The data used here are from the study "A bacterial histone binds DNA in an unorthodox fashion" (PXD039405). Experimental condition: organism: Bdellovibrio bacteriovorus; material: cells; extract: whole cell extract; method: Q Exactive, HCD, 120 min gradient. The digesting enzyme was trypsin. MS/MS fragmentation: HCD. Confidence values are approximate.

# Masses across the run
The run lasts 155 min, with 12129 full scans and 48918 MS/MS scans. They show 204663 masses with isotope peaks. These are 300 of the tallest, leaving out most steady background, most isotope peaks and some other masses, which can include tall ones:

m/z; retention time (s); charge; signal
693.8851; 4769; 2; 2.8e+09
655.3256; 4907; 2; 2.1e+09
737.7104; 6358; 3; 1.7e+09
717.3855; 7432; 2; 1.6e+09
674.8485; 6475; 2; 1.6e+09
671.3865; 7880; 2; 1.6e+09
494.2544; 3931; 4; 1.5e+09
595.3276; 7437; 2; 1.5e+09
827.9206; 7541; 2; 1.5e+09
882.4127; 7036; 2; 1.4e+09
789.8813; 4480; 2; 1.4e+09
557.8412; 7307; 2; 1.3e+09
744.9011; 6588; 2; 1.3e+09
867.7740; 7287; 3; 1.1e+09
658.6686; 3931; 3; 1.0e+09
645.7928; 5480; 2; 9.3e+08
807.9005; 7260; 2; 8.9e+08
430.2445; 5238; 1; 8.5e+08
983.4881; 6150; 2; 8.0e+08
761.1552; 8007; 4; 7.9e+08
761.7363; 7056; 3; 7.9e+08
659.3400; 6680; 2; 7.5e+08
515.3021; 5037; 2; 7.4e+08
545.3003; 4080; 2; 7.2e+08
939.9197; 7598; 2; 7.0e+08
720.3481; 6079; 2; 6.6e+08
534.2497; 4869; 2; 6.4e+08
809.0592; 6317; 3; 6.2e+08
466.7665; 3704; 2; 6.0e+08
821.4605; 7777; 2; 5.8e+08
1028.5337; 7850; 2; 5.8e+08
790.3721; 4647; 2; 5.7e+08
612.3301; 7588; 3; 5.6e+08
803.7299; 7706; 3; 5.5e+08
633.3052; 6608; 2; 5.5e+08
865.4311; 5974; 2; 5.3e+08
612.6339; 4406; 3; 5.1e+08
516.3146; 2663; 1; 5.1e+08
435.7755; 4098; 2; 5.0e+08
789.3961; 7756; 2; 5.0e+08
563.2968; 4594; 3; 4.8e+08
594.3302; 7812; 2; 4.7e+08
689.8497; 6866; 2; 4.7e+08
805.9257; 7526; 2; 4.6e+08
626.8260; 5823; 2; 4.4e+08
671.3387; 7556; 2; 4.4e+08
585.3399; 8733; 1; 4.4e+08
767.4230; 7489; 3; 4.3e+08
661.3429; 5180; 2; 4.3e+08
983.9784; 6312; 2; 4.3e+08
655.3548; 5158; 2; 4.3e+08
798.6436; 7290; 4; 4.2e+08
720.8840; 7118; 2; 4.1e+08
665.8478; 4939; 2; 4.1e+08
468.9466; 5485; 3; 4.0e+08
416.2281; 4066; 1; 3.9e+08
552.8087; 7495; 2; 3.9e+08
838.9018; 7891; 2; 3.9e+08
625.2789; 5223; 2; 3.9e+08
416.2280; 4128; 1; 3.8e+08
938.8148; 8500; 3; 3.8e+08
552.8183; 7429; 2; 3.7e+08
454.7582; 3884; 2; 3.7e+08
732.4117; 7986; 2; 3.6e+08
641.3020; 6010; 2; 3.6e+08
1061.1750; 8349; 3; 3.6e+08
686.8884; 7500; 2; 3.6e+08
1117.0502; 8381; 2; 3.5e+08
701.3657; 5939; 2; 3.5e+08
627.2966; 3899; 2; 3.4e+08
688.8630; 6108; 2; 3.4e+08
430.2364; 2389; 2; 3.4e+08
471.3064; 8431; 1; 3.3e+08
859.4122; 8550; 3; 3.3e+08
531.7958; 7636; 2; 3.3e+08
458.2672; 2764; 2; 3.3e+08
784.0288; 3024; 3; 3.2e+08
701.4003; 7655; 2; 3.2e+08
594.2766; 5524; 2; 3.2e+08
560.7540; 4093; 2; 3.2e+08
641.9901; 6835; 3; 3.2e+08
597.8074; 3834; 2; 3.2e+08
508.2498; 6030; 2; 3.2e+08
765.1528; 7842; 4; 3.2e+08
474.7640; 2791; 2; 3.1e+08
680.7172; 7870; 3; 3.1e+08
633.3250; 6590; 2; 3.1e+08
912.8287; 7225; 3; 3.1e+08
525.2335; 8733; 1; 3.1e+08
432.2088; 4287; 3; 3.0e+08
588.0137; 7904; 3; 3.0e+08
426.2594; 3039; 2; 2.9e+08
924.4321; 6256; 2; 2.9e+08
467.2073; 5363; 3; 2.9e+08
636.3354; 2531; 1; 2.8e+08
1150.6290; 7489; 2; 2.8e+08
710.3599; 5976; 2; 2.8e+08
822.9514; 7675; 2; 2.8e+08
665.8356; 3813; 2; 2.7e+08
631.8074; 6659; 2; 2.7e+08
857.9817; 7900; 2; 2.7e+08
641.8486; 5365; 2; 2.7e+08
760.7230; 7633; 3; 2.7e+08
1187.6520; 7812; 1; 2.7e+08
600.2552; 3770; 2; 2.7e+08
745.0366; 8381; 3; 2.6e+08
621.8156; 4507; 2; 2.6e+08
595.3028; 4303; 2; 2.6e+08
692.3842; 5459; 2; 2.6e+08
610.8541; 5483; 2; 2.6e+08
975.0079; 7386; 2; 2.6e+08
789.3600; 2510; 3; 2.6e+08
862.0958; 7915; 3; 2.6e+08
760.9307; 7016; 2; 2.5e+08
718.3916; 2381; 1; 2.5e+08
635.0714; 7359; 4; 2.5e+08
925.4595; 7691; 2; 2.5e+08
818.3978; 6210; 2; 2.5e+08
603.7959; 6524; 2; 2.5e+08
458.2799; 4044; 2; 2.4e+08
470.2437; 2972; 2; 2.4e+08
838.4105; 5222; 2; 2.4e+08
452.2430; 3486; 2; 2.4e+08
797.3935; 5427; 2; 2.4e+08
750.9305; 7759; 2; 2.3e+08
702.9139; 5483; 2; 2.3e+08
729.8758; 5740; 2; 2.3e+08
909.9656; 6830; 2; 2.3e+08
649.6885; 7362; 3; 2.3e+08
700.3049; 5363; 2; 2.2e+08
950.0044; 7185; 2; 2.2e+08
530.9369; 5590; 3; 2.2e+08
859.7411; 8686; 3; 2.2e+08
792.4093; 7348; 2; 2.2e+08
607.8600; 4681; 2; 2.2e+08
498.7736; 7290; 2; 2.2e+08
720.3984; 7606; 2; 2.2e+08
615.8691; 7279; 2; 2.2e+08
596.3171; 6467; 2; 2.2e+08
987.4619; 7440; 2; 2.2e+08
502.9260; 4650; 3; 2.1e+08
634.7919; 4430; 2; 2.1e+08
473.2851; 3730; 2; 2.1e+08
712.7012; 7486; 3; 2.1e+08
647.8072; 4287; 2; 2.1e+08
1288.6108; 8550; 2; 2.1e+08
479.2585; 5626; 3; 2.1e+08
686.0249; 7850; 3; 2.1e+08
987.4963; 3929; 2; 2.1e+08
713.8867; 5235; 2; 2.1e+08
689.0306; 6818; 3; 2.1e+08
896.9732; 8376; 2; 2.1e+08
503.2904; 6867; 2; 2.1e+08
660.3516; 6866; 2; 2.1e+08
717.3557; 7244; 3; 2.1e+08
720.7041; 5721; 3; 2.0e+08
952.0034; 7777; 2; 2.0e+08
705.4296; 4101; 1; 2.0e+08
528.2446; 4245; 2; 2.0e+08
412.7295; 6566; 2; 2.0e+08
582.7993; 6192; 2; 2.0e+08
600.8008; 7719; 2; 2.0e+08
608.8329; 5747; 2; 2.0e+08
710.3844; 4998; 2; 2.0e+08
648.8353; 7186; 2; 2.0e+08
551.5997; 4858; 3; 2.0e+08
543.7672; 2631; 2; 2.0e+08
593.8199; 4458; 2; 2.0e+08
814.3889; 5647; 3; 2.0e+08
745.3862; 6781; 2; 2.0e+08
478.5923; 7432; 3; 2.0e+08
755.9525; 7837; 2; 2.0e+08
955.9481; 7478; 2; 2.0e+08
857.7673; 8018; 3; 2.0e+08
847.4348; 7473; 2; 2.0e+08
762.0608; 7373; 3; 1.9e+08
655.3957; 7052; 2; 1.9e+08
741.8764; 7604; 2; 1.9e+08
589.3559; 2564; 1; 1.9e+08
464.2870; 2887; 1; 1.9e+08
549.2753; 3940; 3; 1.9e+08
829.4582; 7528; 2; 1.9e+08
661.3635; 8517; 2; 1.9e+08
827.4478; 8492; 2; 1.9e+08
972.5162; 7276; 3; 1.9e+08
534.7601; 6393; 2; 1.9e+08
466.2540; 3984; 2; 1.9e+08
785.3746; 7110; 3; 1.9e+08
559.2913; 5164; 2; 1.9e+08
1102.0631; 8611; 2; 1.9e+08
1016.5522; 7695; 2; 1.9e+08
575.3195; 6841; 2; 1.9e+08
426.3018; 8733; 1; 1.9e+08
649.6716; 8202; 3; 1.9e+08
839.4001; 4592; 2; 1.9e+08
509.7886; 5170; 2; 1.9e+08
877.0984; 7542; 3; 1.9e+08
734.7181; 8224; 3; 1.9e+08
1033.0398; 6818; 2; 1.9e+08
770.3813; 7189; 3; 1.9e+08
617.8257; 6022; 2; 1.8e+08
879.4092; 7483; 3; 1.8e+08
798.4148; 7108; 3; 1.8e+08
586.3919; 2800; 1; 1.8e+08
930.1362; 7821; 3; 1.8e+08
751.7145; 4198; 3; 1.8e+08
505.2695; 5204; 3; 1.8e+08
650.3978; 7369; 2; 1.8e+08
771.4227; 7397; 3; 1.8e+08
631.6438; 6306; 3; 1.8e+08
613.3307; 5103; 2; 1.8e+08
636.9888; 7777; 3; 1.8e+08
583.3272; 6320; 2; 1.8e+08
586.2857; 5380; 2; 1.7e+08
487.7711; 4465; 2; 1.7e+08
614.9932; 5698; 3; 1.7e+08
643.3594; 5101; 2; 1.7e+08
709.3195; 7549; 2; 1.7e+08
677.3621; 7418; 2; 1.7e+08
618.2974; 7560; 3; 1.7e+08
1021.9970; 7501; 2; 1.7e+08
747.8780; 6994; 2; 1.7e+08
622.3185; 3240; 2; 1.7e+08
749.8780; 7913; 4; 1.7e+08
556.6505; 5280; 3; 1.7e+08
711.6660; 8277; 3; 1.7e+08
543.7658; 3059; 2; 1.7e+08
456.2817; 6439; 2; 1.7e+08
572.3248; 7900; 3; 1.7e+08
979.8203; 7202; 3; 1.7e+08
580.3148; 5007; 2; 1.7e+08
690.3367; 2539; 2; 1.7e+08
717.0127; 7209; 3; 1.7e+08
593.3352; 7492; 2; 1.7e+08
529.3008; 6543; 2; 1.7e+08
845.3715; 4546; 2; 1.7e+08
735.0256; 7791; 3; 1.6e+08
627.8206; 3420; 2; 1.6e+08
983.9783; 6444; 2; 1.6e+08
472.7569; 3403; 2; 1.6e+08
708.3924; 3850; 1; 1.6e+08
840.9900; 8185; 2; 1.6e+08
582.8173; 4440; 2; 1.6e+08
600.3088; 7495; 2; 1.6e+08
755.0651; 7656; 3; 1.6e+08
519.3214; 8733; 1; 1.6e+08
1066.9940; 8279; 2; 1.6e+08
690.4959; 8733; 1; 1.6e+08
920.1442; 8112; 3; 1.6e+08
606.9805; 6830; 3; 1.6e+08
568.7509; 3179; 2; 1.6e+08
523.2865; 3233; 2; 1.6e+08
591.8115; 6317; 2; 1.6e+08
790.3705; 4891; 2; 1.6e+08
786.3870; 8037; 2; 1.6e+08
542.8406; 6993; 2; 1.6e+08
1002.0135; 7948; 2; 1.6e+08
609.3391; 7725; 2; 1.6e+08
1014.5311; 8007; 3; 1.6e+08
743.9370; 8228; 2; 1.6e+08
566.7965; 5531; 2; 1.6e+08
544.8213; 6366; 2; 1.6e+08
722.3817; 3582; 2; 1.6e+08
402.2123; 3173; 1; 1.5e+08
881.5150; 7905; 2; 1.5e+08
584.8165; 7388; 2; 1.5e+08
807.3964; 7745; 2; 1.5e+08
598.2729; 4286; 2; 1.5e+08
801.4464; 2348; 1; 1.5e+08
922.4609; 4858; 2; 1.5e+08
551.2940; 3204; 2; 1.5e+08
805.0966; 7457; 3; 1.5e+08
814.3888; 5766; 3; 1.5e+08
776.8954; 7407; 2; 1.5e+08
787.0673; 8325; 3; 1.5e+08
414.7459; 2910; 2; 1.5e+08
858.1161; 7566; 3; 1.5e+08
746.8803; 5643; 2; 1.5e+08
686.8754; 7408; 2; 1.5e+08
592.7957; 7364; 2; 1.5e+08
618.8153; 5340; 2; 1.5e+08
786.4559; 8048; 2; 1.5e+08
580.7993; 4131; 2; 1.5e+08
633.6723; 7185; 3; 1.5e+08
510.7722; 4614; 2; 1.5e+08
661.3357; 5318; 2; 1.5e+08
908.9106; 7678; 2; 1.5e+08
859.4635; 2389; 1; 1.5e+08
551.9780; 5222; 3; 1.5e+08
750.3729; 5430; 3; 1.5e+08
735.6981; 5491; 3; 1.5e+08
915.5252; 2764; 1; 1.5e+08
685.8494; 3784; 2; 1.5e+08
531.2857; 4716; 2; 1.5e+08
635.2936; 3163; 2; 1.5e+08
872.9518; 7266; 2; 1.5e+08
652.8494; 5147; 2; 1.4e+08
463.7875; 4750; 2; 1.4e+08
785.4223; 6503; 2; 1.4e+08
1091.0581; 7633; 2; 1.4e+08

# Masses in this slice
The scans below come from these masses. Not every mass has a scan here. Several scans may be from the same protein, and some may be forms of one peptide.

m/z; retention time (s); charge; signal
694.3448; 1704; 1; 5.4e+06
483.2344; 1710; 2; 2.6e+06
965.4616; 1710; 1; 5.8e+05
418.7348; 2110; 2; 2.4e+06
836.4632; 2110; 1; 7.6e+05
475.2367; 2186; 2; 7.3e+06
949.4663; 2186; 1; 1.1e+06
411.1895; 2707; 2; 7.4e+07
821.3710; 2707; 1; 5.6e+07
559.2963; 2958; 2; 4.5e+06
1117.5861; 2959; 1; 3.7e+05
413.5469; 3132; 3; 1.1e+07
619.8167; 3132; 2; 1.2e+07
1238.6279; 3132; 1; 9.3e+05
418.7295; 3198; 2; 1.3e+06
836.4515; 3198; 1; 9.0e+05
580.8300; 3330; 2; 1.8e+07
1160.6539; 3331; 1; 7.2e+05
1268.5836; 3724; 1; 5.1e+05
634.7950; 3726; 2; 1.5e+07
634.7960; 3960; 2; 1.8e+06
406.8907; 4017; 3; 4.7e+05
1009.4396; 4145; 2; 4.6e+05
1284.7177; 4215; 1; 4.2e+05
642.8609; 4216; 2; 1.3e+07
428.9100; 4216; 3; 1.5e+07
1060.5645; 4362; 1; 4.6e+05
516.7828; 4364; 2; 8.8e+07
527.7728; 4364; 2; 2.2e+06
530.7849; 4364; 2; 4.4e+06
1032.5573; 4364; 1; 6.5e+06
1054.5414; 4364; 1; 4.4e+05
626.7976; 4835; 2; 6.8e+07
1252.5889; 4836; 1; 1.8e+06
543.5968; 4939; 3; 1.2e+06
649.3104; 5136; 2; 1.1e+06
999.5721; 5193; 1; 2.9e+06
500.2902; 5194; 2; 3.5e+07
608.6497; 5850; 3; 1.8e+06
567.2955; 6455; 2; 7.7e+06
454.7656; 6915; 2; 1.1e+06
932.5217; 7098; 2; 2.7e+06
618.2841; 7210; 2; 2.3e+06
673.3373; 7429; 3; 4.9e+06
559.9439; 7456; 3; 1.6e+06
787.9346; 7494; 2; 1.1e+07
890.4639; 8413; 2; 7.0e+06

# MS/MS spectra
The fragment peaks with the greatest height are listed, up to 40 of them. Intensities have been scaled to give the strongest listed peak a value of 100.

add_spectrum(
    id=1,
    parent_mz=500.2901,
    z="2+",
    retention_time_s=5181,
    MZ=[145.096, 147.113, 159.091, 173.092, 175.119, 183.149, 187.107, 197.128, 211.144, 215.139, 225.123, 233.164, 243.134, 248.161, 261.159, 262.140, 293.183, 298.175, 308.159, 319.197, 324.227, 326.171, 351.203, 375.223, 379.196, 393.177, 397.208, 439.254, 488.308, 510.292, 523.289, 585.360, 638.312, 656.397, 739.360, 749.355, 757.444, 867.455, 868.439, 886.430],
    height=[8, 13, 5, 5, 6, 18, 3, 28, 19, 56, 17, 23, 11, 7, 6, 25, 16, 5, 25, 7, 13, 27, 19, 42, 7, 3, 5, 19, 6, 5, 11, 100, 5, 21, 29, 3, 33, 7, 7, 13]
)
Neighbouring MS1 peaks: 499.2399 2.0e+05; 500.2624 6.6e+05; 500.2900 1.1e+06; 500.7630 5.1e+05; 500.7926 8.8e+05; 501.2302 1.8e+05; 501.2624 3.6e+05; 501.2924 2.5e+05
Possible sequences:
  ELTAPILDK | 99%
Labelled peaks:
147.113  y1
262.140  y2
375.223  y3
488.308  y4
585.360  y5
293.183  y5++
656.397  y6
757.444  y7
243.134  b2
225.123  b2-H2O
326.171  b3-H2O
397.208  b4-H2O
215.139  a2
145.096  int(TA-CO)
173.092  int(TA)
183.149  int(PI-CO)
211.144  int(PI)
324.227  int(PIL)
439.254  int(PILD)

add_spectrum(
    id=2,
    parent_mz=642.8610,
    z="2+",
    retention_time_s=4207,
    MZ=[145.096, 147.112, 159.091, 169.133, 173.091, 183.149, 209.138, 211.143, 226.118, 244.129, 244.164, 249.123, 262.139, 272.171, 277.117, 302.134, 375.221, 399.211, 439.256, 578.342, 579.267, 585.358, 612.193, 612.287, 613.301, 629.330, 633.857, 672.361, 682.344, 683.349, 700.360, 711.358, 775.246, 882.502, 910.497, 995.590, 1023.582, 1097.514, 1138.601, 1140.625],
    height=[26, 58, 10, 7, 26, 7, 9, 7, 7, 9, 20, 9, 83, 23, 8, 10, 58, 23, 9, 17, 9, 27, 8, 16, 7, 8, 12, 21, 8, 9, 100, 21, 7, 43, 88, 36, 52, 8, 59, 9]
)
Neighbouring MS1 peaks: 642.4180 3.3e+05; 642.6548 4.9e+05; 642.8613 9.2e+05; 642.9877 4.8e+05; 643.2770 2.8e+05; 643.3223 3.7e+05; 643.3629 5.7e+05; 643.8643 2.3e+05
Relative to scan 1, the neutral mass is about 285.14 Da heavier. Shared peaks include that scan's y1, y2, y3 and y5.
Possible sequences:
  ERELTAPILDK | 99%
Labelled peaks:
147.112  y1
262.139  y2
375.221  y3
585.358  y5
578.342  y10++
629.330  b5
700.360  b6
399.211  b7++
910.497  b8
1023.582  b9
1138.601  b10
244.129  y2-H2O
682.344  b6-H2O
672.361  a6
882.502  a8
995.590  a9
633.857  precursor-H2O++
145.096  int(TA-CO)
173.091  int(TA)
183.149  int(PI-CO)
211.143  int(PI)
439.256  int(PILD)

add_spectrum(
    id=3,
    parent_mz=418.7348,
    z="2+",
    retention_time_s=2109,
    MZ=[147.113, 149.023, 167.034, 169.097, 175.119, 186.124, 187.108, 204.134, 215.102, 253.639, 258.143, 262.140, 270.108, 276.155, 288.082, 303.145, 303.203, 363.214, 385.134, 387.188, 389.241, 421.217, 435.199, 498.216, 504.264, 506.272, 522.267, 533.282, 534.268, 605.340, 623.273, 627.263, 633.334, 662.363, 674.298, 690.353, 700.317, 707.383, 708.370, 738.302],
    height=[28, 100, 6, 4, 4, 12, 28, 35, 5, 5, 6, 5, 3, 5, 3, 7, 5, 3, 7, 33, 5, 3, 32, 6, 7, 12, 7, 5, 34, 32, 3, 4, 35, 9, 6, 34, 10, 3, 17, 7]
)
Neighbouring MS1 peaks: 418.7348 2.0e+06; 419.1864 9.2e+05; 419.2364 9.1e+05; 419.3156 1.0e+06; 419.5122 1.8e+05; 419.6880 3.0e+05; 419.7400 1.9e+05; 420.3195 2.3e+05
Possible sequences:
  YRDVVGK | 98%
Labelled peaks:
147.113  y1
204.134  y2
303.203  y3
435.199  b3
534.268  b4
633.334  b5
690.353  b6
186.124  y2-H2O
187.108  y2-NH3
303.145  b2-NH3
506.272  a4
605.340  a5
662.363  a6
215.102  int(DV)

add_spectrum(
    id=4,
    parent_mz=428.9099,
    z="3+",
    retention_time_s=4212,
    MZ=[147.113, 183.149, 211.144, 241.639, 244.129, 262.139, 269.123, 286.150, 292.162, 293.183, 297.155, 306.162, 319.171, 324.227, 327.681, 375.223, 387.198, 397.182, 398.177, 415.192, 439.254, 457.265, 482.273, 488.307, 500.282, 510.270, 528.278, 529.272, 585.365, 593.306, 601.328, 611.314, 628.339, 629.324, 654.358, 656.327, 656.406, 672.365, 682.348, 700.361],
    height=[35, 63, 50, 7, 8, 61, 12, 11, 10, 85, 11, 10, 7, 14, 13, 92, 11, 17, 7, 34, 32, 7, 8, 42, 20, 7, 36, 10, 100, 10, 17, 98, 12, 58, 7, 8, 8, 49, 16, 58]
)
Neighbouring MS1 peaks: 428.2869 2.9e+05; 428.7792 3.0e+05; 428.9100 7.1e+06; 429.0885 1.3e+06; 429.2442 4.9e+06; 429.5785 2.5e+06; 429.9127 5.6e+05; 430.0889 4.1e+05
Same neutral mass as scan 2, at another charge and at about the same time. Recurring here: scan 2's b5, b6, y1, y2, y3 and y5.
Possible sequences:
  ERELTAPILDK | 99%
Labelled peaks:
147.113  y1
262.139  y2
375.223  y3
488.307  y4
585.365  y5
293.183  y5++
286.150  b2
415.192  b3
528.278  b4
629.324  b5
700.361  b6
244.129  y2-H2O
269.123  b2-NH3
397.182  b3-H2O
510.270  b4-H2O
611.314  b5-H2O
306.162  b5-H2O++
682.348  b6-H2O
387.198  a3
500.282  a4
601.328  a5
672.365  a6
183.149  int(PI-CO)
211.144  int(PI)
324.227  int(PIL)
439.254  int(PILD)

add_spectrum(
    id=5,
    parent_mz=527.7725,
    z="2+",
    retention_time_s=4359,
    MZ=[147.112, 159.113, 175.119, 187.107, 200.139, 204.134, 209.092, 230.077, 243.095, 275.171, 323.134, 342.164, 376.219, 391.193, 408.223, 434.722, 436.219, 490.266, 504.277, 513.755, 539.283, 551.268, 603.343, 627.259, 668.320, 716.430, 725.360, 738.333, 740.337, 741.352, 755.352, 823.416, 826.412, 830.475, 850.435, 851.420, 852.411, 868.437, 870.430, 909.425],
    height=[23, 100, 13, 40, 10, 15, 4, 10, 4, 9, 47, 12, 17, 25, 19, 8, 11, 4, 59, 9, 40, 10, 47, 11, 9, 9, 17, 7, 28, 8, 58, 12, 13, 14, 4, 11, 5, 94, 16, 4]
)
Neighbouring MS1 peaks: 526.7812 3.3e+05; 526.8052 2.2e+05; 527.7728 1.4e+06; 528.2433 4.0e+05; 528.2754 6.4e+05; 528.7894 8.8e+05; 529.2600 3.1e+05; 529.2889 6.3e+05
Possible sequences:
  SVLSEEALGK plus a sodium ion in place of a proton (+21.982 Da), site not determined | 90%
Labelled peaks:
147.112  y1
204.134  y2
539.283  y5
668.320  y6
755.352  y7
868.437  y8
434.722  y8++
187.107  b2
738.333  b7
850.435  y8-H2O
159.113  a2

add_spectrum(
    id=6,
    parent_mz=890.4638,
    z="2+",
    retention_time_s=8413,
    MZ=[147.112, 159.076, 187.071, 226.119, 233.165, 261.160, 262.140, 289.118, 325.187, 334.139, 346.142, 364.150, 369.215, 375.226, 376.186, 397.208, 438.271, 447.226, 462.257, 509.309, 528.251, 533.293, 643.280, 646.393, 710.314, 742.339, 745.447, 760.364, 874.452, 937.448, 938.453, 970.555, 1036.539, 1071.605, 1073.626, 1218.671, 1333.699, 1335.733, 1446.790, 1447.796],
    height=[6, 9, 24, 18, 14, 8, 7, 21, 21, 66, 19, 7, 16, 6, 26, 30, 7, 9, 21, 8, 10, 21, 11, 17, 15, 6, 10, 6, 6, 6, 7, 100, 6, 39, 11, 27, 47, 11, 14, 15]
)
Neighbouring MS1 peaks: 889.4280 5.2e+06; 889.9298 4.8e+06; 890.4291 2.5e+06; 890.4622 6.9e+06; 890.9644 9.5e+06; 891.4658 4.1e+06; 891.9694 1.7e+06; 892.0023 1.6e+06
Possible sequences:
  DAFLDFTPQVLASLDK | 99%
Labelled peaks:
147.112  y1
262.140  y2
375.226  y3
462.257  y4
533.293  y5
745.447  y7
970.555  y9
1071.605  y10
1218.671  y11
1333.699  y12
1446.790  y13
187.071  b2
334.139  b3
447.226  b4
159.076  a2
226.119  int(PQ)
233.165  int(FL-CO)
261.160  int(FL)
325.187  int(PQV)
346.142  int(DFT-H2O)
364.150  int(DFT)
376.186  int(FLD)
438.271  int(PQVL)
509.309  int(PQVLA)
1447.796  y13 isotope

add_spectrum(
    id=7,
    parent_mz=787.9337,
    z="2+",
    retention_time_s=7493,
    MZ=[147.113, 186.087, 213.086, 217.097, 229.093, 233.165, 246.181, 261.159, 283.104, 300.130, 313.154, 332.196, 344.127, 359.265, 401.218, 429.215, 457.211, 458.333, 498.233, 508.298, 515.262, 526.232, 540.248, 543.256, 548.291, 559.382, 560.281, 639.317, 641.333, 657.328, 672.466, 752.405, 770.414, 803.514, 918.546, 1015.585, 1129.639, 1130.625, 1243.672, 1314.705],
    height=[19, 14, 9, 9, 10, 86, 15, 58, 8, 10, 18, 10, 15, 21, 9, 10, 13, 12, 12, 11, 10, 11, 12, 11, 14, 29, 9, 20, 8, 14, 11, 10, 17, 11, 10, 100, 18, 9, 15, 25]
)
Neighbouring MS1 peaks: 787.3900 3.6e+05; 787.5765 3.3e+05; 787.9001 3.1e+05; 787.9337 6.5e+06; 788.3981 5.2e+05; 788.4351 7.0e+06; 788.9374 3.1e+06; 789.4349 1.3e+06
Possible sequences:
  FLANNPDMITVLVK | 99%
Labelled peaks:
147.113  y1
246.181  y2
359.265  y3
458.333  y4
559.382  y5
672.466  y6
1015.585  y9
508.298  y9++
1243.672  y11
1314.705  y12
261.159  b2
332.196  b3
560.281  b5
429.215  b4-NH3
543.256  b5-NH3
233.165  a2
186.087  int(AN)
213.086  int(PD)
229.093  int(NN)
300.130  int(ANN)
344.127  int(PDM)
457.211  int(PDMI)
657.328  int(PDMITV)

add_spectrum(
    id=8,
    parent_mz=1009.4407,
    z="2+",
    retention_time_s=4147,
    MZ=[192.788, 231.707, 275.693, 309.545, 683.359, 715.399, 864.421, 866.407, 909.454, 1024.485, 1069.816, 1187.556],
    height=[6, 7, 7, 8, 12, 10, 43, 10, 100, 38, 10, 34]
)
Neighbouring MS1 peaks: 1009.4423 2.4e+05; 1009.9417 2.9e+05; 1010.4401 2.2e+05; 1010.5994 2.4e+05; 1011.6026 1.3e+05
Possible sequences:
  VTEDGDDVYDPESGGHIGR | 60%
  another sequence or form | 40%
Labelled peaks:
683.359  y7
909.454  y9
1024.485  y10
1187.556  y11

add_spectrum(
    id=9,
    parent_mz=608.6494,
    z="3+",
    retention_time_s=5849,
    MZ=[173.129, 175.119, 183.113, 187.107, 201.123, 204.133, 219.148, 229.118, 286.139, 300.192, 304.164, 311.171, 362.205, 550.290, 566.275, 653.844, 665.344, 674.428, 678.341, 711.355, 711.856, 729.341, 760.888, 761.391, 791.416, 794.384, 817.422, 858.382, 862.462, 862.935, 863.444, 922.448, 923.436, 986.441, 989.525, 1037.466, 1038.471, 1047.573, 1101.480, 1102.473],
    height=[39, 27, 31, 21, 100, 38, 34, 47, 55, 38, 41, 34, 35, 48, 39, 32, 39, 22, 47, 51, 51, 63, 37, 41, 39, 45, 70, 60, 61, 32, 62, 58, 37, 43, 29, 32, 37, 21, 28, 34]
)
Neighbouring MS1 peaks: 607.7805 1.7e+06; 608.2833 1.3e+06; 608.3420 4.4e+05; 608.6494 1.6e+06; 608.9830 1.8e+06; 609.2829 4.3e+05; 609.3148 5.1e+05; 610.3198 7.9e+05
Possible sequences:
  VGFVDMQK[Carbamidomethyl]AIQSTSAGK | 90%
Labelled peaks:
204.133  y2
362.205  y4
550.290  y6
678.341  y7
791.416  y8
862.462  y9
1047.573  y10
653.844  y12++
711.355  y13++
760.888  y14++
862.935  y16++
304.164  b3
187.107  y2-NH3
711.856  y13++ isotope
761.391  y14++ isotope
863.444  y16++ isotope

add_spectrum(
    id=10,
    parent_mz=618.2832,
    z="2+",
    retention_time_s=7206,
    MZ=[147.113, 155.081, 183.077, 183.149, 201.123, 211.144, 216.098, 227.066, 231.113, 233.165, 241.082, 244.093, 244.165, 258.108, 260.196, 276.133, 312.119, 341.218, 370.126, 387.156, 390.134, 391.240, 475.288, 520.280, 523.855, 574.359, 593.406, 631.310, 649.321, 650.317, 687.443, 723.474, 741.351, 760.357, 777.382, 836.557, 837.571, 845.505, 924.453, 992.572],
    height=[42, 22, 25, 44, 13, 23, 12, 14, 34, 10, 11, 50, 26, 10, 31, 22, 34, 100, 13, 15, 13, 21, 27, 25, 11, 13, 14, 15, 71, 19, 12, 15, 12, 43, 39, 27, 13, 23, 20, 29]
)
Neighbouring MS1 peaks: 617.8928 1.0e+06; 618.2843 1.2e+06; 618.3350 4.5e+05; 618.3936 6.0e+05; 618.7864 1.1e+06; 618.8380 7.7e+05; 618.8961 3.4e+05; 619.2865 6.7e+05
Possible sequences:
  [Gln->pyro-Glu]-QAEFQEEMLK | 99%
Labelled peaks:
147.113  y1
260.196  y2
391.240  y3
520.280  y4
649.321  y5
777.382  y6
924.453  y7
183.077  b2
312.119  b3
631.310  y5-H2O
760.357  y6-NH3
155.081  a2
390.134  int(EEM)
Likely also present: DQFGTLVSQLK (2+, m/z 618.34): b2 244.093, y4 475.288, y5 574.359, y6 687.443, y8 845.505, y9 992.572

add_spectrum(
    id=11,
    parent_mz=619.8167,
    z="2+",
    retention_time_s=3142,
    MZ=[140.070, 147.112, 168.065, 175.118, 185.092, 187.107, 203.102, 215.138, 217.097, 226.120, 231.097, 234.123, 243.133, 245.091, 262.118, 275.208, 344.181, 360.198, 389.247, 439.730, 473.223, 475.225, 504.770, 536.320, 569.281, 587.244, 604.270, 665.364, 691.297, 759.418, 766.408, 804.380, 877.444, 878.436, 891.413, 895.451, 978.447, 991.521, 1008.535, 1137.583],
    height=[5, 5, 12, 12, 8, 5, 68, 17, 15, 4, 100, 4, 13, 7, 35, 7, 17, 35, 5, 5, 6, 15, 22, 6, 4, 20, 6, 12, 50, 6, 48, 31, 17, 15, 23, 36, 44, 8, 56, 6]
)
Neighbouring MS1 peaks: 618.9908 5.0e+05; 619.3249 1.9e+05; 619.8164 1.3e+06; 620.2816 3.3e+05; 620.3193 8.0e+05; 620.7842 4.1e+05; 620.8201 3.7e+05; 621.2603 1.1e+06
Possible sequences:
  TELETEFNKK | 99%
Labelled peaks:
147.112  y1
275.208  y2
389.247  y3
536.320  y4
665.364  y5
766.408  y6
895.451  y7
1008.535  y8
504.770  y8++
1137.583  y9
231.097  b2
344.181  b3
473.223  b4
877.444  y7-H2O
203.102  a2
215.138  int(EL-CO)
243.133  int(EL)
Likely also present: FNSSLSEDGQR (2+, m/z 620.28): y1 175.118, b2 262.118, y3 360.198, y4 475.225, y5 604.270, y6 691.297, y7 804.380, y8 891.413, y9 978.447

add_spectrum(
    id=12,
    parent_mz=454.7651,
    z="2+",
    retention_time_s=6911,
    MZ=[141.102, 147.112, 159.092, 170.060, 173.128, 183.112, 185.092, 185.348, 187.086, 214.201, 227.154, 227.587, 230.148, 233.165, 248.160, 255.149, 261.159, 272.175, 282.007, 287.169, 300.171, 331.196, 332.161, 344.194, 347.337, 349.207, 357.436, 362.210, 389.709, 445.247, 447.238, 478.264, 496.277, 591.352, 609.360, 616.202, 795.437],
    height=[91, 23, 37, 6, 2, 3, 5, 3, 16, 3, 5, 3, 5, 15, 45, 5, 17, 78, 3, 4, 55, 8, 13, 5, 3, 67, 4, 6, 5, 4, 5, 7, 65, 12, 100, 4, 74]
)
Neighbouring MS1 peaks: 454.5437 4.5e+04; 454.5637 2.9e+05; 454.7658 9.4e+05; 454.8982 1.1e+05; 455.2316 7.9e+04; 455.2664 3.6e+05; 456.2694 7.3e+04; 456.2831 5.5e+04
Possible sequences:
  IWLFTTK | 99%
Labelled peaks:
147.112  y1
248.160  y2
349.207  y3
496.277  y4
609.360  y5
795.437  y6
300.171  b2
230.148  y2-H2O
331.196  y3-H2O
478.264  y4-H2O
591.352  y5-H2O
389.709  y6-NH3++
272.175  a2
233.165  int(LF-CO)
261.159  int(LF)
344.194  int(LFT-H2O)
362.210  int(LFT)
447.238  int(WLF)
159.092  imm. W

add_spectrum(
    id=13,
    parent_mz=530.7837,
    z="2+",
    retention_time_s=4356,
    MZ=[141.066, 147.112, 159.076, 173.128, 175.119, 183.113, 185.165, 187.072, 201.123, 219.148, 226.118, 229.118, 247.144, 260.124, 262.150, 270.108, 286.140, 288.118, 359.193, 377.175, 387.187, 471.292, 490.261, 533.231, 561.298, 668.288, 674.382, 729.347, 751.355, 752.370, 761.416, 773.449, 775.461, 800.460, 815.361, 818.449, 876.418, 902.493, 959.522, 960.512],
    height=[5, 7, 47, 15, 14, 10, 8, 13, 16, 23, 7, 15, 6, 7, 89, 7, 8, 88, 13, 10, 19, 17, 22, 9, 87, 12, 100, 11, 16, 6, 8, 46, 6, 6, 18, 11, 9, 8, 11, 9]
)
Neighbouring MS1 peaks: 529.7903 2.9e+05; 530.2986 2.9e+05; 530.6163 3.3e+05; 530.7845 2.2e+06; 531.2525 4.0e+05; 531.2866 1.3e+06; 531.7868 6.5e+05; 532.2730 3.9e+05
Possible sequences:
  TGEVIALDSR | 99%
Labelled peaks:
175.119  y1
262.150  y2
377.175  y3
490.261  y4
561.298  y5
674.382  y6
773.449  y7
902.493  y8
959.522  y9
159.076  b2
288.118  b3
387.187  b4
141.066  b2-H2O
270.108  b3-H2O
260.124  a3
359.193  a4
187.072  int(GE)
201.123  int(EV-CO)
229.118  int(EV)
286.140  int(GEV)

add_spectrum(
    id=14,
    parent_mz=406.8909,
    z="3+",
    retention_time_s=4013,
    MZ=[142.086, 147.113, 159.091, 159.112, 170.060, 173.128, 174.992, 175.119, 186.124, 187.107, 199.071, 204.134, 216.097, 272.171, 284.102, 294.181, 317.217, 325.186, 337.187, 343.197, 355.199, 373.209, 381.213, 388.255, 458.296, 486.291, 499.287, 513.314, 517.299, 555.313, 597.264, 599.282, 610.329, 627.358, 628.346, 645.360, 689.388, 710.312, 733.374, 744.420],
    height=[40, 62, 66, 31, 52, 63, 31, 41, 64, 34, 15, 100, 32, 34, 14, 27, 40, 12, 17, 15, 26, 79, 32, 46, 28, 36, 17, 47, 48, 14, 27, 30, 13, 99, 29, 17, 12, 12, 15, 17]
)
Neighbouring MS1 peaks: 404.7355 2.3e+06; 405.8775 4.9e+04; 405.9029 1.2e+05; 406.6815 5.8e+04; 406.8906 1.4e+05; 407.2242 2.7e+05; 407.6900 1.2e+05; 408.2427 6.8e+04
Possible sequences:
  K[Carboxymethyl]SVLSEEALGK | 75%
  another sequence or form | 25%
Labelled peaks:
147.113  y1
204.134  y2
317.217  y3
159.112  y3++
388.255  y4
517.299  y5
733.374  y7
373.209  b3
187.107  b3++
486.291  b4
186.124  y2-H2O
499.287  y5-H2O
355.199  b3-H2O
555.313  b5-H2O
458.296  a4

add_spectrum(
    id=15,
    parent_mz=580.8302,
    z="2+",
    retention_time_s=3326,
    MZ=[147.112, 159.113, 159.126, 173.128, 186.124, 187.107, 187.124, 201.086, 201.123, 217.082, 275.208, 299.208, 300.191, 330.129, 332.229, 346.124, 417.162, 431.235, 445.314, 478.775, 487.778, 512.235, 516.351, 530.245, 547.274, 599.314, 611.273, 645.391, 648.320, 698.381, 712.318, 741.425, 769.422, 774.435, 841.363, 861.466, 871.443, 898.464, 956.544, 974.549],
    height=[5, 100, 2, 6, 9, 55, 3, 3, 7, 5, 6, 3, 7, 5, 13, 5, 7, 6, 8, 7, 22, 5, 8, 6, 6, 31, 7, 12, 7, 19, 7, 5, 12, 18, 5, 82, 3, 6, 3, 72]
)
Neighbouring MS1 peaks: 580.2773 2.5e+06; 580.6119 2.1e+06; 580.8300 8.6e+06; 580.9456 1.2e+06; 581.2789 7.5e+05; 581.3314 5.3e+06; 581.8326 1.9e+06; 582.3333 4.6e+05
Against scan 5, this peptide measures about 106.12 Da heavier. The peaks in common include that scan's b2 and y1. Moved by the same mass, divided by the ion's charge: scan 5's y5 to 645.391 (y6 here), y6 to 774.435 (y7 here), y7 to 861.466 (y8 here), y8 to 974.549 (y9 here), y8++ to 487.778 (y9++ here).
Possible sequences:
  SVLSEEALGKK | 99%
Labelled peaks:
147.112  y1
275.208  y2
332.229  y3
445.314  y4
516.351  y5
645.391  y6
774.435  y7
861.466  y8
431.235  y8++
974.549  y9
487.778  y9++
187.107  b2
300.191  b3
956.544  y9-H2O
478.775  y9-H2O++
159.113  a2
173.128  int(LS-CO)
186.124  int(GK)
201.086  int(EA)
201.123  int(LS)
217.082  int(SE)
299.208  int(LGK)
330.129  int(EEA)
346.124  int(SEE)
417.162  int(SEEA)
Likely also present: IRDVDVAEETSEM[Oxidation]TK (3+, m/z 580.28): b5 599.314, y5 611.273, b6 698.381, y6 712.318, b7 769.422, y7 841.363, b8 898.464

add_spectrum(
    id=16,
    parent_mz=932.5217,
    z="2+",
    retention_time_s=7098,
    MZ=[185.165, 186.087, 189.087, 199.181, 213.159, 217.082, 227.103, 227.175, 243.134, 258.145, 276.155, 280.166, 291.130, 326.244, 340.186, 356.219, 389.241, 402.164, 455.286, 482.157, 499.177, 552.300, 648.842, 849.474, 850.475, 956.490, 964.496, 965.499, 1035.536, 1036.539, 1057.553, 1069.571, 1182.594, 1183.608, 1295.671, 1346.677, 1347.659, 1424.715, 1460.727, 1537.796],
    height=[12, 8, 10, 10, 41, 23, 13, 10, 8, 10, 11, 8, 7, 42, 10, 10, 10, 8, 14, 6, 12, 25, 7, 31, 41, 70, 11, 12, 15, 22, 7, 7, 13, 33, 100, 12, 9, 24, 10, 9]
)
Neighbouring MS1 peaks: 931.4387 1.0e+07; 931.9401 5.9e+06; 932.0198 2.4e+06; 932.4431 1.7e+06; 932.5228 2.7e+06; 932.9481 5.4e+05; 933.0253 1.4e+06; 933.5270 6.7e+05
Possible sequences:
  IVLIEPEIPQNTGNIGR via the M+1 peak | 90%
Labelled peaks:
956.490  y9
1069.571  y10
1295.671  y12
1424.715  y13
1537.796  y14
213.159  b2
326.244  b3
185.165  a2
199.181  int(LI-CO)
227.103  int(EP)
227.175  int(LI)
243.134  int(IE)
340.186  int(IEP)
356.219  int(LIE)
455.286  int(VLIE)

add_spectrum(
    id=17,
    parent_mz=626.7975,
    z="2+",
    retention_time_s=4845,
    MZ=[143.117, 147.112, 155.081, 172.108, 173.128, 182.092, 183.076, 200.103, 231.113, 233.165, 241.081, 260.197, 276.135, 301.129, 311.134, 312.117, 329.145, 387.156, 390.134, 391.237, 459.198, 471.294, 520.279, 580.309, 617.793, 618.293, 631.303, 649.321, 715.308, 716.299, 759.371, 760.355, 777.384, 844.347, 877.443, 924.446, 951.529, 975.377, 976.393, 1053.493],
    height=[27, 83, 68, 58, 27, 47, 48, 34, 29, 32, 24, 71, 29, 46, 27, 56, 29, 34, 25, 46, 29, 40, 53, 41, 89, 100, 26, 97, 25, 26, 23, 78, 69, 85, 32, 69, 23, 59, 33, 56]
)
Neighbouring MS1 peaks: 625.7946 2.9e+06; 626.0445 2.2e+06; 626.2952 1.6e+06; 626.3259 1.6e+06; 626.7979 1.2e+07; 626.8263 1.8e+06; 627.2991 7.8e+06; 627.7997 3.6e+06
Against scan 10, this peptide measures about 17.03 Da heavier. Recurring here: that scan's y1, y2, y3, y4, y5, y6 and y7. Moved by the same mass: scan 10's b2 to 200.103, b3 to 329.145.
Possible sequences:
  QAEFQEEMLK | 99%
Labelled peaks:
147.112  y1
260.197  y2
391.237  y3
520.279  y4
649.321  y5
777.384  y6
924.446  y7
1053.493  y8
200.103  b2
329.145  b3
759.371  y6-H2O
760.355  y6-NH3
182.092  b2-H2O
183.076  b2-NH3
311.134  b3-H2O
312.117  b3-NH3
715.308  b6-H2O
844.347  b7-H2O
172.108  a2
617.793  precursor-H2O++
276.135  int(FQ)
390.134  int(EEM)
618.293  precursor-H2O++ isotope

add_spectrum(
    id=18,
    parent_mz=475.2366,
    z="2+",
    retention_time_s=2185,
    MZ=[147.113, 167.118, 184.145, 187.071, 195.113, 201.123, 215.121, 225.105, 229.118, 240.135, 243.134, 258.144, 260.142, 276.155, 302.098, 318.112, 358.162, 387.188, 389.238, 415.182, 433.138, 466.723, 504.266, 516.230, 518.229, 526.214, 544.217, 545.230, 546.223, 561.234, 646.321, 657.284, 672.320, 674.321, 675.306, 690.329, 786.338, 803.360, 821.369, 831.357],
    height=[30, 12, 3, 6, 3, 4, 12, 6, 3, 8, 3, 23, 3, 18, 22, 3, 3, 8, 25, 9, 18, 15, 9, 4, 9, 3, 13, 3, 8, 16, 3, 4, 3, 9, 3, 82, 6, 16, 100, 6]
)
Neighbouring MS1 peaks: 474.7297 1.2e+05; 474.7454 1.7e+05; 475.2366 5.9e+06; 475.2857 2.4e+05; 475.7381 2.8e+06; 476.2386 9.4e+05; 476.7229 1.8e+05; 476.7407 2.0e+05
Possible sequences:
  KMGEDLEK | 99%
Labelled peaks:
147.113  y1
276.155  y2
389.238  y3
504.266  y4
690.329  y6
821.369  y7
260.142  b2
561.234  b5
674.321  b6
803.360  b7
258.144  y2-H2O
672.320  y6-H2O
657.284  b6-NH3
786.338  b7-NH3
646.321  a6
466.723  precursor-NH3++
187.071  int(GE)
201.123  int(DL-CO)
229.118  int(DL)
243.134  int(LE)
302.098  int(GED)
318.112  int(MGE)
358.162  int(EDL)
415.182  int(GEDL)
433.138  int(MGED)

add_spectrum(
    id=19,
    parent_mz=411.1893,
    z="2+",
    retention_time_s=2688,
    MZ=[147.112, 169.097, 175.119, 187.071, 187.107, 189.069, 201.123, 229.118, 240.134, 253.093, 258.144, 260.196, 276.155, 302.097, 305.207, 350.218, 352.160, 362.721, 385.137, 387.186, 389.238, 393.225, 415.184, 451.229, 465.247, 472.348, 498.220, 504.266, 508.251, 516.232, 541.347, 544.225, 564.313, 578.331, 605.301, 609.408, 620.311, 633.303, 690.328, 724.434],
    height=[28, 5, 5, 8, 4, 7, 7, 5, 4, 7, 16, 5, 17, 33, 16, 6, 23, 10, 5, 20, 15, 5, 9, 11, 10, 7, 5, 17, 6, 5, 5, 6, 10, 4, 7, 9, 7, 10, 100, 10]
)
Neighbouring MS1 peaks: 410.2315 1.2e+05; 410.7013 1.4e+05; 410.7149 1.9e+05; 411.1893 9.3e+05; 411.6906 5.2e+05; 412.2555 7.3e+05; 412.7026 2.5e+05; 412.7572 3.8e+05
Compared with scan 18, the neutral mass is about 128.09 Da lighter. Shared peaks include scan 18's y1, y2, y3, y4 and y6.
Possible sequences:
  MGEDLEK | 99%
Labelled peaks:
147.112  y1
276.155  y2
389.238  y3
504.266  y4
633.303  y5
690.328  y6
189.069  b2
258.144  y2-H2O
187.071  int(GE)
201.123  int(DL-CO)
229.118  int(DL)
302.097  int(GED)
415.184  int(GEDL)

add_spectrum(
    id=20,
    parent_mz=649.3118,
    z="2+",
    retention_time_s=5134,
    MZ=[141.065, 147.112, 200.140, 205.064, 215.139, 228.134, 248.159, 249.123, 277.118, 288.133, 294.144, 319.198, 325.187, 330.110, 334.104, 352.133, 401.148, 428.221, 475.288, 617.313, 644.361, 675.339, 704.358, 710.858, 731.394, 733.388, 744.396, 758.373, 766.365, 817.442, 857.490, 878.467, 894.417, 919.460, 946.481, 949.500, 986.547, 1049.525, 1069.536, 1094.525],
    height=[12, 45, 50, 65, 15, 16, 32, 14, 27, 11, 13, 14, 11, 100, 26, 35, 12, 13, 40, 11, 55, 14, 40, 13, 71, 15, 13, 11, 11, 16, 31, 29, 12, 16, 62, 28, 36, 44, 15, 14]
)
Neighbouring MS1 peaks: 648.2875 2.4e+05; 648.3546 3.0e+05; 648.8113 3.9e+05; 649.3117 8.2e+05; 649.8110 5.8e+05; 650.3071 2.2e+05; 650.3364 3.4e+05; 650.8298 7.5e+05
Possible sequences:
  M[Oxidation]GFEINDTNLK | 90%
Labelled peaks:
147.112  y1
475.288  y4
704.358  y6
817.442  y7
946.481  y8
205.064  b2
352.133  b3
141.065  b2-CH4SO
288.133  b3-CH4SO
617.313  precursor-CH4SO++

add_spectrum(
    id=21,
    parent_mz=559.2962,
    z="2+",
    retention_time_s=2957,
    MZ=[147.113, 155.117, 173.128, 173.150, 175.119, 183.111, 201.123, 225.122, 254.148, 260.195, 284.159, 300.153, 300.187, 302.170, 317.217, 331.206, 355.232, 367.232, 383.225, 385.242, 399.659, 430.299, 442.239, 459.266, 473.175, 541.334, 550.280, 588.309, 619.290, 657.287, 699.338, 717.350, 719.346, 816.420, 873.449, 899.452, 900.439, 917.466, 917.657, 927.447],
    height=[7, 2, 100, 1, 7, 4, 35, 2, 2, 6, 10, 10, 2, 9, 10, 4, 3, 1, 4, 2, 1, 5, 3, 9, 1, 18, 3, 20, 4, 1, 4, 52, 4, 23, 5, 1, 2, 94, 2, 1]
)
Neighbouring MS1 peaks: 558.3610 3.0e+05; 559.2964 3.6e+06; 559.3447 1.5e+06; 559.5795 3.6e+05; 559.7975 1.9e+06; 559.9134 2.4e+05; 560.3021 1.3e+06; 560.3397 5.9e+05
Possible sequences:
  TVTVEEQGVR | 99%
Labelled peaks:
175.119  y1
331.206  y3
459.266  y4
588.309  y5
717.350  y6
816.420  y7
917.466  y8
201.123  b2
302.170  b3
442.239  y4-NH3
699.338  y6-H2O
899.452  y8-H2O
900.439  y8-NH3
183.111  b2-H2O
284.159  b3-H2O
383.225  b4-H2O
173.128  a2

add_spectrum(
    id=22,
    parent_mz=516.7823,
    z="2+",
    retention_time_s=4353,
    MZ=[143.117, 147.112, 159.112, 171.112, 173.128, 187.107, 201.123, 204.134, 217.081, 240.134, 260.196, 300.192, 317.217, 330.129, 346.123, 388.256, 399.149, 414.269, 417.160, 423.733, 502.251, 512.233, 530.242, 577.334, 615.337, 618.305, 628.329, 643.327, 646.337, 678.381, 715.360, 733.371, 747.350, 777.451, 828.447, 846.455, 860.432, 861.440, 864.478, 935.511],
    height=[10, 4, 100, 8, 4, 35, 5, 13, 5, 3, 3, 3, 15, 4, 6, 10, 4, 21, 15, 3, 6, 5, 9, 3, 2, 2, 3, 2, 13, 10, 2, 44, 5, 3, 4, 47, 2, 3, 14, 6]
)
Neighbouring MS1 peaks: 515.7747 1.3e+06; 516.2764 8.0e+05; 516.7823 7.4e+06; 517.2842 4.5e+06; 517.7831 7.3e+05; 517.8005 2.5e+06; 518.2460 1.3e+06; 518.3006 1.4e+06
Relative to scan 5, the neutral mass is about 21.98 Da lighter. The peaks in common include that scan's b2, y1 and y2. Moved by the same mass, divided by the ion's charge: that scan's y6 to 646.337, y7 to 733.371, y8 to 846.455, y8++ to 423.733.
Possible sequences:
  SVLSEEALGK | 99%
Labelled peaks:
147.112  y1
204.134  y2
317.217  y3
388.256  y4
646.337  y6
733.371  y7
846.455  y8
423.733  y8++
187.107  b2
300.192  b3
628.329  y6-H2O
715.360  y7-H2O
828.447  y8-H2O
159.112  a2
143.117  int(LG-CO)
171.112  int(LG)
173.128  int(LS-CO)
201.123  int(LS)
217.081  int(SE)
330.129  int(EEA)
346.123  int(SEE)
417.160  int(SEEA)

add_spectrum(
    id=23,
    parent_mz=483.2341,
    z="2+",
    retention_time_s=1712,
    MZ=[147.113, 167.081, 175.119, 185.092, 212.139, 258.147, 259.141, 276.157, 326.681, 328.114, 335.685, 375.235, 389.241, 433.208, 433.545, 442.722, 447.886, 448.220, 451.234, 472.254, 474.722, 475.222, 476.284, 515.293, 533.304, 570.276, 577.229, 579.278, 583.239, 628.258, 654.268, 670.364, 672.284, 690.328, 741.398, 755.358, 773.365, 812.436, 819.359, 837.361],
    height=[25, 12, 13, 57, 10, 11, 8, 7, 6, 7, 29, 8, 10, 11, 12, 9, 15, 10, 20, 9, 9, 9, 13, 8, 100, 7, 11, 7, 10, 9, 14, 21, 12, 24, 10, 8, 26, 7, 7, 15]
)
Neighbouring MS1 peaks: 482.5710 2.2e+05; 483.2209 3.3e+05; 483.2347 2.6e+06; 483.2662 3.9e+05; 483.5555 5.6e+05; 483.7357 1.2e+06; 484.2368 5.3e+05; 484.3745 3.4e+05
Compared with scan 18, this peptide measures about 16.00 Da heavier. Shared peaks include scan 18's y1, y2, y3 and y6. Shifted by that mass: that scan's b5 to 577.229, b7 to 819.359, y7 to 837.361.
Possible sequences:
  KM[Oxidation]GEDLEK | 99%
Labelled peaks:
147.113  y1
276.157  y2
389.241  y3
690.328  y6
837.361  y7
577.229  b5
819.359  b7
258.147  y2-H2O
773.365  y7-CH4SO
212.139  b2-CH4SO
755.358  b7-CH4SO
451.234  precursor-CH4SO++
474.722  precursor-NH3++
475.222  precursor-NH3++ isotope

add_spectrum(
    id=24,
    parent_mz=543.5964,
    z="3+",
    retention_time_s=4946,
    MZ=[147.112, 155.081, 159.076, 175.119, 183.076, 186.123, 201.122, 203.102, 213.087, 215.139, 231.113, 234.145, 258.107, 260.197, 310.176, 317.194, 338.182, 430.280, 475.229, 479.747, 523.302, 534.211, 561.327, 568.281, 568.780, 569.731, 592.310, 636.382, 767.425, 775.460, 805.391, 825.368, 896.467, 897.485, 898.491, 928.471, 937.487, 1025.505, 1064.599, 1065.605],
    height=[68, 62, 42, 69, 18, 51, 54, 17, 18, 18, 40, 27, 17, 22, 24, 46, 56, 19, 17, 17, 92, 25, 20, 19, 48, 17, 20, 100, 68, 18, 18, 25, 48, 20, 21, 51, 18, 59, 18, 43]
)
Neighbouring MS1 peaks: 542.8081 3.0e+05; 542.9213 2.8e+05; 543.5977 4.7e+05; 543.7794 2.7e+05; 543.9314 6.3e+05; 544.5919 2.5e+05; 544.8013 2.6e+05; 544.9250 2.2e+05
Compared with scan 17, this peptide measures about 376.19 Da heavier. Moved by the same mass: that scan's y1 to 523.302 (y3 here), y2 to 636.382 (y4 here), y3 to 767.425 (y5 here), y4 to 896.467 (y6 here), y5 to 1025.505 (y7 here).
Possible sequences:
  QAEFQEEMLK[Carbamidomethyl]YR | 90%
Labelled peaks:
175.119  y1
338.182  y2
523.302  y3
636.382  y4
767.425  y5
896.467  y6
1025.505  y7
568.281  y8-H2O++
568.780  y8-NH3++
183.076  b2-NH3

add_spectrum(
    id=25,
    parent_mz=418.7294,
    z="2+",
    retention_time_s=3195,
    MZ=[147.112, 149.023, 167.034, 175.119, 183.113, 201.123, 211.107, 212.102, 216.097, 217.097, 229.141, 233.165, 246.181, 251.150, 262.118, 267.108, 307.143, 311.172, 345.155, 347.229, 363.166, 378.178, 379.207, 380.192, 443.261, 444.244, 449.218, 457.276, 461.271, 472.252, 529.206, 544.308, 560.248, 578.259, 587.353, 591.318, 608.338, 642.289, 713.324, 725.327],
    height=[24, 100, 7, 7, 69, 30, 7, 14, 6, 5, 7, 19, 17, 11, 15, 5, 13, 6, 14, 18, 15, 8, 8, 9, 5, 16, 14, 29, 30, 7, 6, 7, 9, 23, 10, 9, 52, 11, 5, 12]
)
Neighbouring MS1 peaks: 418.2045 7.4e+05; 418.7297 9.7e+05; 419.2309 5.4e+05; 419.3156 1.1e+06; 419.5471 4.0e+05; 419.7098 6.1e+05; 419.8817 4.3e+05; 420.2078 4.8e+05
Possible sequences:
  EVFNTVK | 99%
Labelled peaks:
147.112  y1
246.181  y2
347.229  y3
461.271  y4
608.338  y5
443.261  y4-H2O
444.244  y4-NH3
591.318  y5-NH3
211.107  b2-H2O
201.123  a2
345.155  int(FNT-H2O)
363.166  int(FNT)

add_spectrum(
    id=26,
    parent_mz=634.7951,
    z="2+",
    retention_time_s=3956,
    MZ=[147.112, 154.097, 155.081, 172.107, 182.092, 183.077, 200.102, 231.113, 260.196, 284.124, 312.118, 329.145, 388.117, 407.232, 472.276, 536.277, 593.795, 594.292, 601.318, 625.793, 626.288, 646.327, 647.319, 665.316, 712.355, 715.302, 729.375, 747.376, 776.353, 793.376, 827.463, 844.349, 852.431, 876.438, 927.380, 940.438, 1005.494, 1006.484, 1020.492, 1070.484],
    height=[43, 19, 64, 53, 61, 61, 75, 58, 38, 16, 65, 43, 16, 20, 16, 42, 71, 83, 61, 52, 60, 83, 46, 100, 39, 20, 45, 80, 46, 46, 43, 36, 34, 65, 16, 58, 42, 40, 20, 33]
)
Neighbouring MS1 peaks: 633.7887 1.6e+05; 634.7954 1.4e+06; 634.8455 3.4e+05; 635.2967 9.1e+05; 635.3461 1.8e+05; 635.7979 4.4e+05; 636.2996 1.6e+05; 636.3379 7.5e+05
Against scan 17, this peptide measures about 16.00 Da heavier. Shared peaks include that scan's b2, b3, y1 and y2. Shifted by that mass: that scan's y3 to 407.232, y4 to 536.277, y5 to 665.316, y6 to 793.376, y7 to 940.438.
Possible sequences:
  QAEFQEEM[Oxidation]LK | 99%
Labelled peaks:
147.112  y1
260.196  y2
407.232  y3
536.277  y4
665.316  y5
793.376  y6
940.438  y7
200.102  b2
329.145  b3
472.276  y4-CH4SO
601.318  y5-CH4SO
729.375  y6-CH4SO
776.353  y6-NH3
182.092  b2-H2O
183.077  b2-NH3
312.118  b3-NH3
715.302  b6-H2O
844.349  b7-H2O
172.107  a2
625.793  precursor-H2O++

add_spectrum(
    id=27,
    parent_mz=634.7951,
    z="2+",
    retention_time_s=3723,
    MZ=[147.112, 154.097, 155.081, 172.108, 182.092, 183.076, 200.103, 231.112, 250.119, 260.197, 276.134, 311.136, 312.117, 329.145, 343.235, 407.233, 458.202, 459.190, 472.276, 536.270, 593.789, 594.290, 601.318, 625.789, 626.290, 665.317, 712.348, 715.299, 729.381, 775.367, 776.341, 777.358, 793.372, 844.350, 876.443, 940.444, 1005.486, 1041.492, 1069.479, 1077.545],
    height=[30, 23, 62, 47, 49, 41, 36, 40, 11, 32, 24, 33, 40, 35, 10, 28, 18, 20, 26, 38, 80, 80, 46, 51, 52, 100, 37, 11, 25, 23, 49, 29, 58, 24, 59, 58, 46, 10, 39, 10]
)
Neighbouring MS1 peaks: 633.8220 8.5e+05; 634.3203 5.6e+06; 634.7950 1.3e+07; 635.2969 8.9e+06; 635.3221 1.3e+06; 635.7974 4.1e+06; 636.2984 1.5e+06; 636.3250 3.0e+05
Same precursor as scan 26, but 4 min earlier. The peaks in common include that scan's b3, y1, y2, y3, y4, y5, y6 and y7.
Possible sequences:
  QAEFQEEM[Oxidation]LK | 99%
Labelled peaks:
147.112  y1
260.197  y2
407.233  y3
536.270  y4
665.317  y5
793.372  y6
940.444  y7
1069.479  y8
200.103  b2
329.145  b3
343.235  y3-CH4SO
472.276  y4-CH4SO
601.318  y5-CH4SO
729.381  y6-CH4SO
775.367  y6-H2O
776.341  y6-NH3
876.443  y7-CH4SO
1005.486  y8-CH4SO
182.092  b2-H2O
183.076  b2-NH3
311.136  b3-H2O
312.117  b3-NH3
458.202  b4-H2O
459.190  b4-NH3
715.299  b6-H2O
844.350  b7-H2O
172.108  a2
625.789  precursor-H2O++
626.290  precursor-NH3++
276.134  int(FQ)

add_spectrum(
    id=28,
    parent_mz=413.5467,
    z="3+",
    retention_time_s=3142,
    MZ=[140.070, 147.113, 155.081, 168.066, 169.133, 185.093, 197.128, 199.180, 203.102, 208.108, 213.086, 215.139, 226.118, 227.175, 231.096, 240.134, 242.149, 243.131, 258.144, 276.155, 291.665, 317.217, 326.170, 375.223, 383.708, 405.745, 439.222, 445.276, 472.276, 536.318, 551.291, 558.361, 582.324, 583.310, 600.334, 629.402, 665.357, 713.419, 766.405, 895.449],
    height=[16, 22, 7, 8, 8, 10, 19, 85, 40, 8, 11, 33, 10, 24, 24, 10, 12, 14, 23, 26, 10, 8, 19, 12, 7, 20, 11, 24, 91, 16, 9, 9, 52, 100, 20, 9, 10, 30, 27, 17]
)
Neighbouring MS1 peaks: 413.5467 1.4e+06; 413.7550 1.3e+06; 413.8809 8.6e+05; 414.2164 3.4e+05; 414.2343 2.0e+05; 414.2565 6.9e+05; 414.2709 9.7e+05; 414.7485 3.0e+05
Same neutral mass as scan 11, at another charge and at about the same time. The peaks in common include scan 11's b2, y1, y4, y5, y6 and y7.
Possible sequences:
  TELETEFNKK | 99%
Labelled peaks:
147.113  y1
536.318  y4
665.357  y5
766.405  y6
383.708  y6++
895.449  y7
231.096  b2
439.222  y7-H2O++
213.086  b2-H2O
326.170  b3-H2O
203.102  a2
Likely also present: LLQPVEK (2+, m/z 413.75): b2 227.175, y2 276.155, y3 375.223, y4 472.276, y5 600.334, y6 713.419

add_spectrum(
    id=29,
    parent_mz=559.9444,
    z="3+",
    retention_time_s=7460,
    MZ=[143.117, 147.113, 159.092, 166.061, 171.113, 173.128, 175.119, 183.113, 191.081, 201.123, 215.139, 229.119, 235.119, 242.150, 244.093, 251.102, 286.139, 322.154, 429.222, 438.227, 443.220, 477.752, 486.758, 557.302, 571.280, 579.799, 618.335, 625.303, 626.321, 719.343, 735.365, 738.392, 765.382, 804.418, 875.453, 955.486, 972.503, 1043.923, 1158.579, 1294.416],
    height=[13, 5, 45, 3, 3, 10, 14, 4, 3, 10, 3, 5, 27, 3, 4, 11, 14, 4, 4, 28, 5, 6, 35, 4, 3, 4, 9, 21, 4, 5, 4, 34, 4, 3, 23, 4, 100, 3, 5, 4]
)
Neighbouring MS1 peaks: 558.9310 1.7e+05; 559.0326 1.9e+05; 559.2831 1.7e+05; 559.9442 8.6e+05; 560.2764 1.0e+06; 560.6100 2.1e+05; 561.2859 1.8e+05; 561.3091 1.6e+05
Possible sequences:
  AGLDYWPHLTWYR | 99%
Labelled peaks:
175.119  y1
625.303  y4
738.392  y5
875.453  y6
438.227  y6++
972.503  y7
486.758  y7++
1158.579  y8
579.799  y8++
242.150  b3
429.222  y6-H2O++
955.486  y7-NH3
477.752  y7-H2O++
571.280  y8-NH3++
143.117  int(GL-CO)
171.113  int(GL)
201.123  int(LD-CO)
215.139  int(LT)
229.119  int(LD)
235.119  int(PH)
286.139  int(GLD)
159.092  imm. W

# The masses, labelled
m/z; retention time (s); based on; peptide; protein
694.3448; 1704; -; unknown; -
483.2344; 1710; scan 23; KM[Oxidation]GEDLEK; ompH
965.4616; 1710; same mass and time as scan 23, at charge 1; KM[Oxidation]GEDLEK; ompH
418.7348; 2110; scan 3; YRDVVGK; ompH
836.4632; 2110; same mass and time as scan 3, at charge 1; YRDVVGK; ompH
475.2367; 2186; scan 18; KMGEDLEK; ompH
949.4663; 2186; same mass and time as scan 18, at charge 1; KMGEDLEK; ompH
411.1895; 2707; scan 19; MGEDLEK; ompH
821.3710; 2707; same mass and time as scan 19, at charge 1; MGEDLEK; ompH
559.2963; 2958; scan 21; TVTVEEQGVR; Flagellar assembly protein T C-terminal domain-containing protein (Q6MLD6)
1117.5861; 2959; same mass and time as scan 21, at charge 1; TVTVEEQGVR; Flagellar assembly protein T C-terminal domain-containing protein (Q6MLD6)
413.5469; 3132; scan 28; TELETEFNKK; ompH
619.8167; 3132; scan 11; TELETEFNKK; ompH
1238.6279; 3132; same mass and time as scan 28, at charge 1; TELETEFNKK; ompH
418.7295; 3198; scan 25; EVFNTVK; Flagellar assembly protein T C-terminal domain-containing protein (Q6MLD6)
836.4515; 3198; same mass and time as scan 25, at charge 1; EVFNTVK; Flagellar assembly protein T C-terminal domain-containing protein (Q6MLD6)
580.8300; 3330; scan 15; SVLSEEALGKK; ompH
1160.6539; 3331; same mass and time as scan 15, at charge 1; SVLSEEALGKK; ompH
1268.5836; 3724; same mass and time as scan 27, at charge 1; QAEFQEEM[Oxidation]LK; ompH
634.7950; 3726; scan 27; QAEFQEEM[Oxidation]LK; ompH
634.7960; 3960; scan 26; QAEFQEEM[Oxidation]LK; ompH
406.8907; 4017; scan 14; K[Carboxymethyl]SVLSEEALGK (uncertain); ompH, if the peptide is right
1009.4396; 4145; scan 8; VTEDGDDVYDPESGGHIGR (uncertain); Flagellar assembly protein T C-terminal domain-containing protein (Q6MLD6), if the peptide is right
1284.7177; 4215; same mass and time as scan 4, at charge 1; ERELTAPILDK; ompH
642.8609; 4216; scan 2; ERELTAPILDK; ompH
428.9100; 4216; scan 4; ERELTAPILDK; ompH
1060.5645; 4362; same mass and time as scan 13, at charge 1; TGEVIALDSR; Flagellar assembly protein T C-terminal domain-containing protein (Q6MLD6)
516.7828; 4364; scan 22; SVLSEEALGK; ompH
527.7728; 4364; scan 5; SVLSEEALGK, carrying a sodium ion in place of a proton (+21.982 Da) at an undetermined site; ompH
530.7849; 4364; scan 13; TGEVIALDSR; Flagellar assembly protein T C-terminal domain-containing protein (Q6MLD6)
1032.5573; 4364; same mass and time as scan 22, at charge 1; SVLSEEALGK; ompH
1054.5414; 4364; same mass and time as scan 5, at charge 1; SVLSEEALGK + a sodium ion in place of a proton (+21.982 Da) (site open); ompH
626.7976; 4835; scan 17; QAEFQEEMLK; ompH
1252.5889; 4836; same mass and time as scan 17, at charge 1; QAEFQEEMLK; ompH
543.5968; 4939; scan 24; QAEFQEEMLK[Carbamidomethyl]YR; ompH
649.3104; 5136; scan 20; M[Oxidation]GFEINDTNLK; cspR
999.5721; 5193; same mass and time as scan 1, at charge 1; ELTAPILDK; ompH
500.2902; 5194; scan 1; ELTAPILDK; ompH
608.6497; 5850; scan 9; VGFVDMQK[Carbamidomethyl]AIQSTSAGK; ompH
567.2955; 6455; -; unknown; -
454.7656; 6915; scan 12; IWLFTTK; cspR
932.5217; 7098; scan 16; IVLIEPEIPQNTGNIGR via the M+1 peak; cspR
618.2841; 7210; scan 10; [Gln->pyro-Glu]-QAEFQEEMLK; ompH
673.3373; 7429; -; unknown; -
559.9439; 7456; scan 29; AGLDYWPHLTWYR; cspR
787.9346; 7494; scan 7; FLANNPDMITVLVK; Flagellar assembly protein T C-terminal domain-containing protein (Q6MLD6)
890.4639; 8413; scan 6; DAFLDFTPQVLASLDK; Flagellar assembly protein T C-terminal domain-containing protein (Q6MLD6)

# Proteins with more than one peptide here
- Scans 1, 2, 3, 4, 5, 9, 10, 11, 15, 17, 18, 19, 22, 23, 24, 26, 27 and 28: 11 peptides of OmpH protein (ompH, Q6MMX8). These scans cover residues 23-39, 43-52, 65-72, 75-102 and 111-121 of its 166 residues. Scan 14 may belong here too.
- Scans 6, 7, 13, 21 and 25: 5 peptides of Flagellar assembly protein T C-terminal domain-containing protein (Bd2076, Q6MLD6). These scans cover residues 80-89, 164-180 and 190-219 of its 309 residues. Scan 8 may belong here too.
- Scans 12, 16, 20 and 29: 4 peptides of Putative tRNA (cytidine(34)-2'-O)-methyltransferase (cspR, Q6MR30). These scans cover residues 10-26, 41-51, 53-65 and 82-88 of its 160 residues.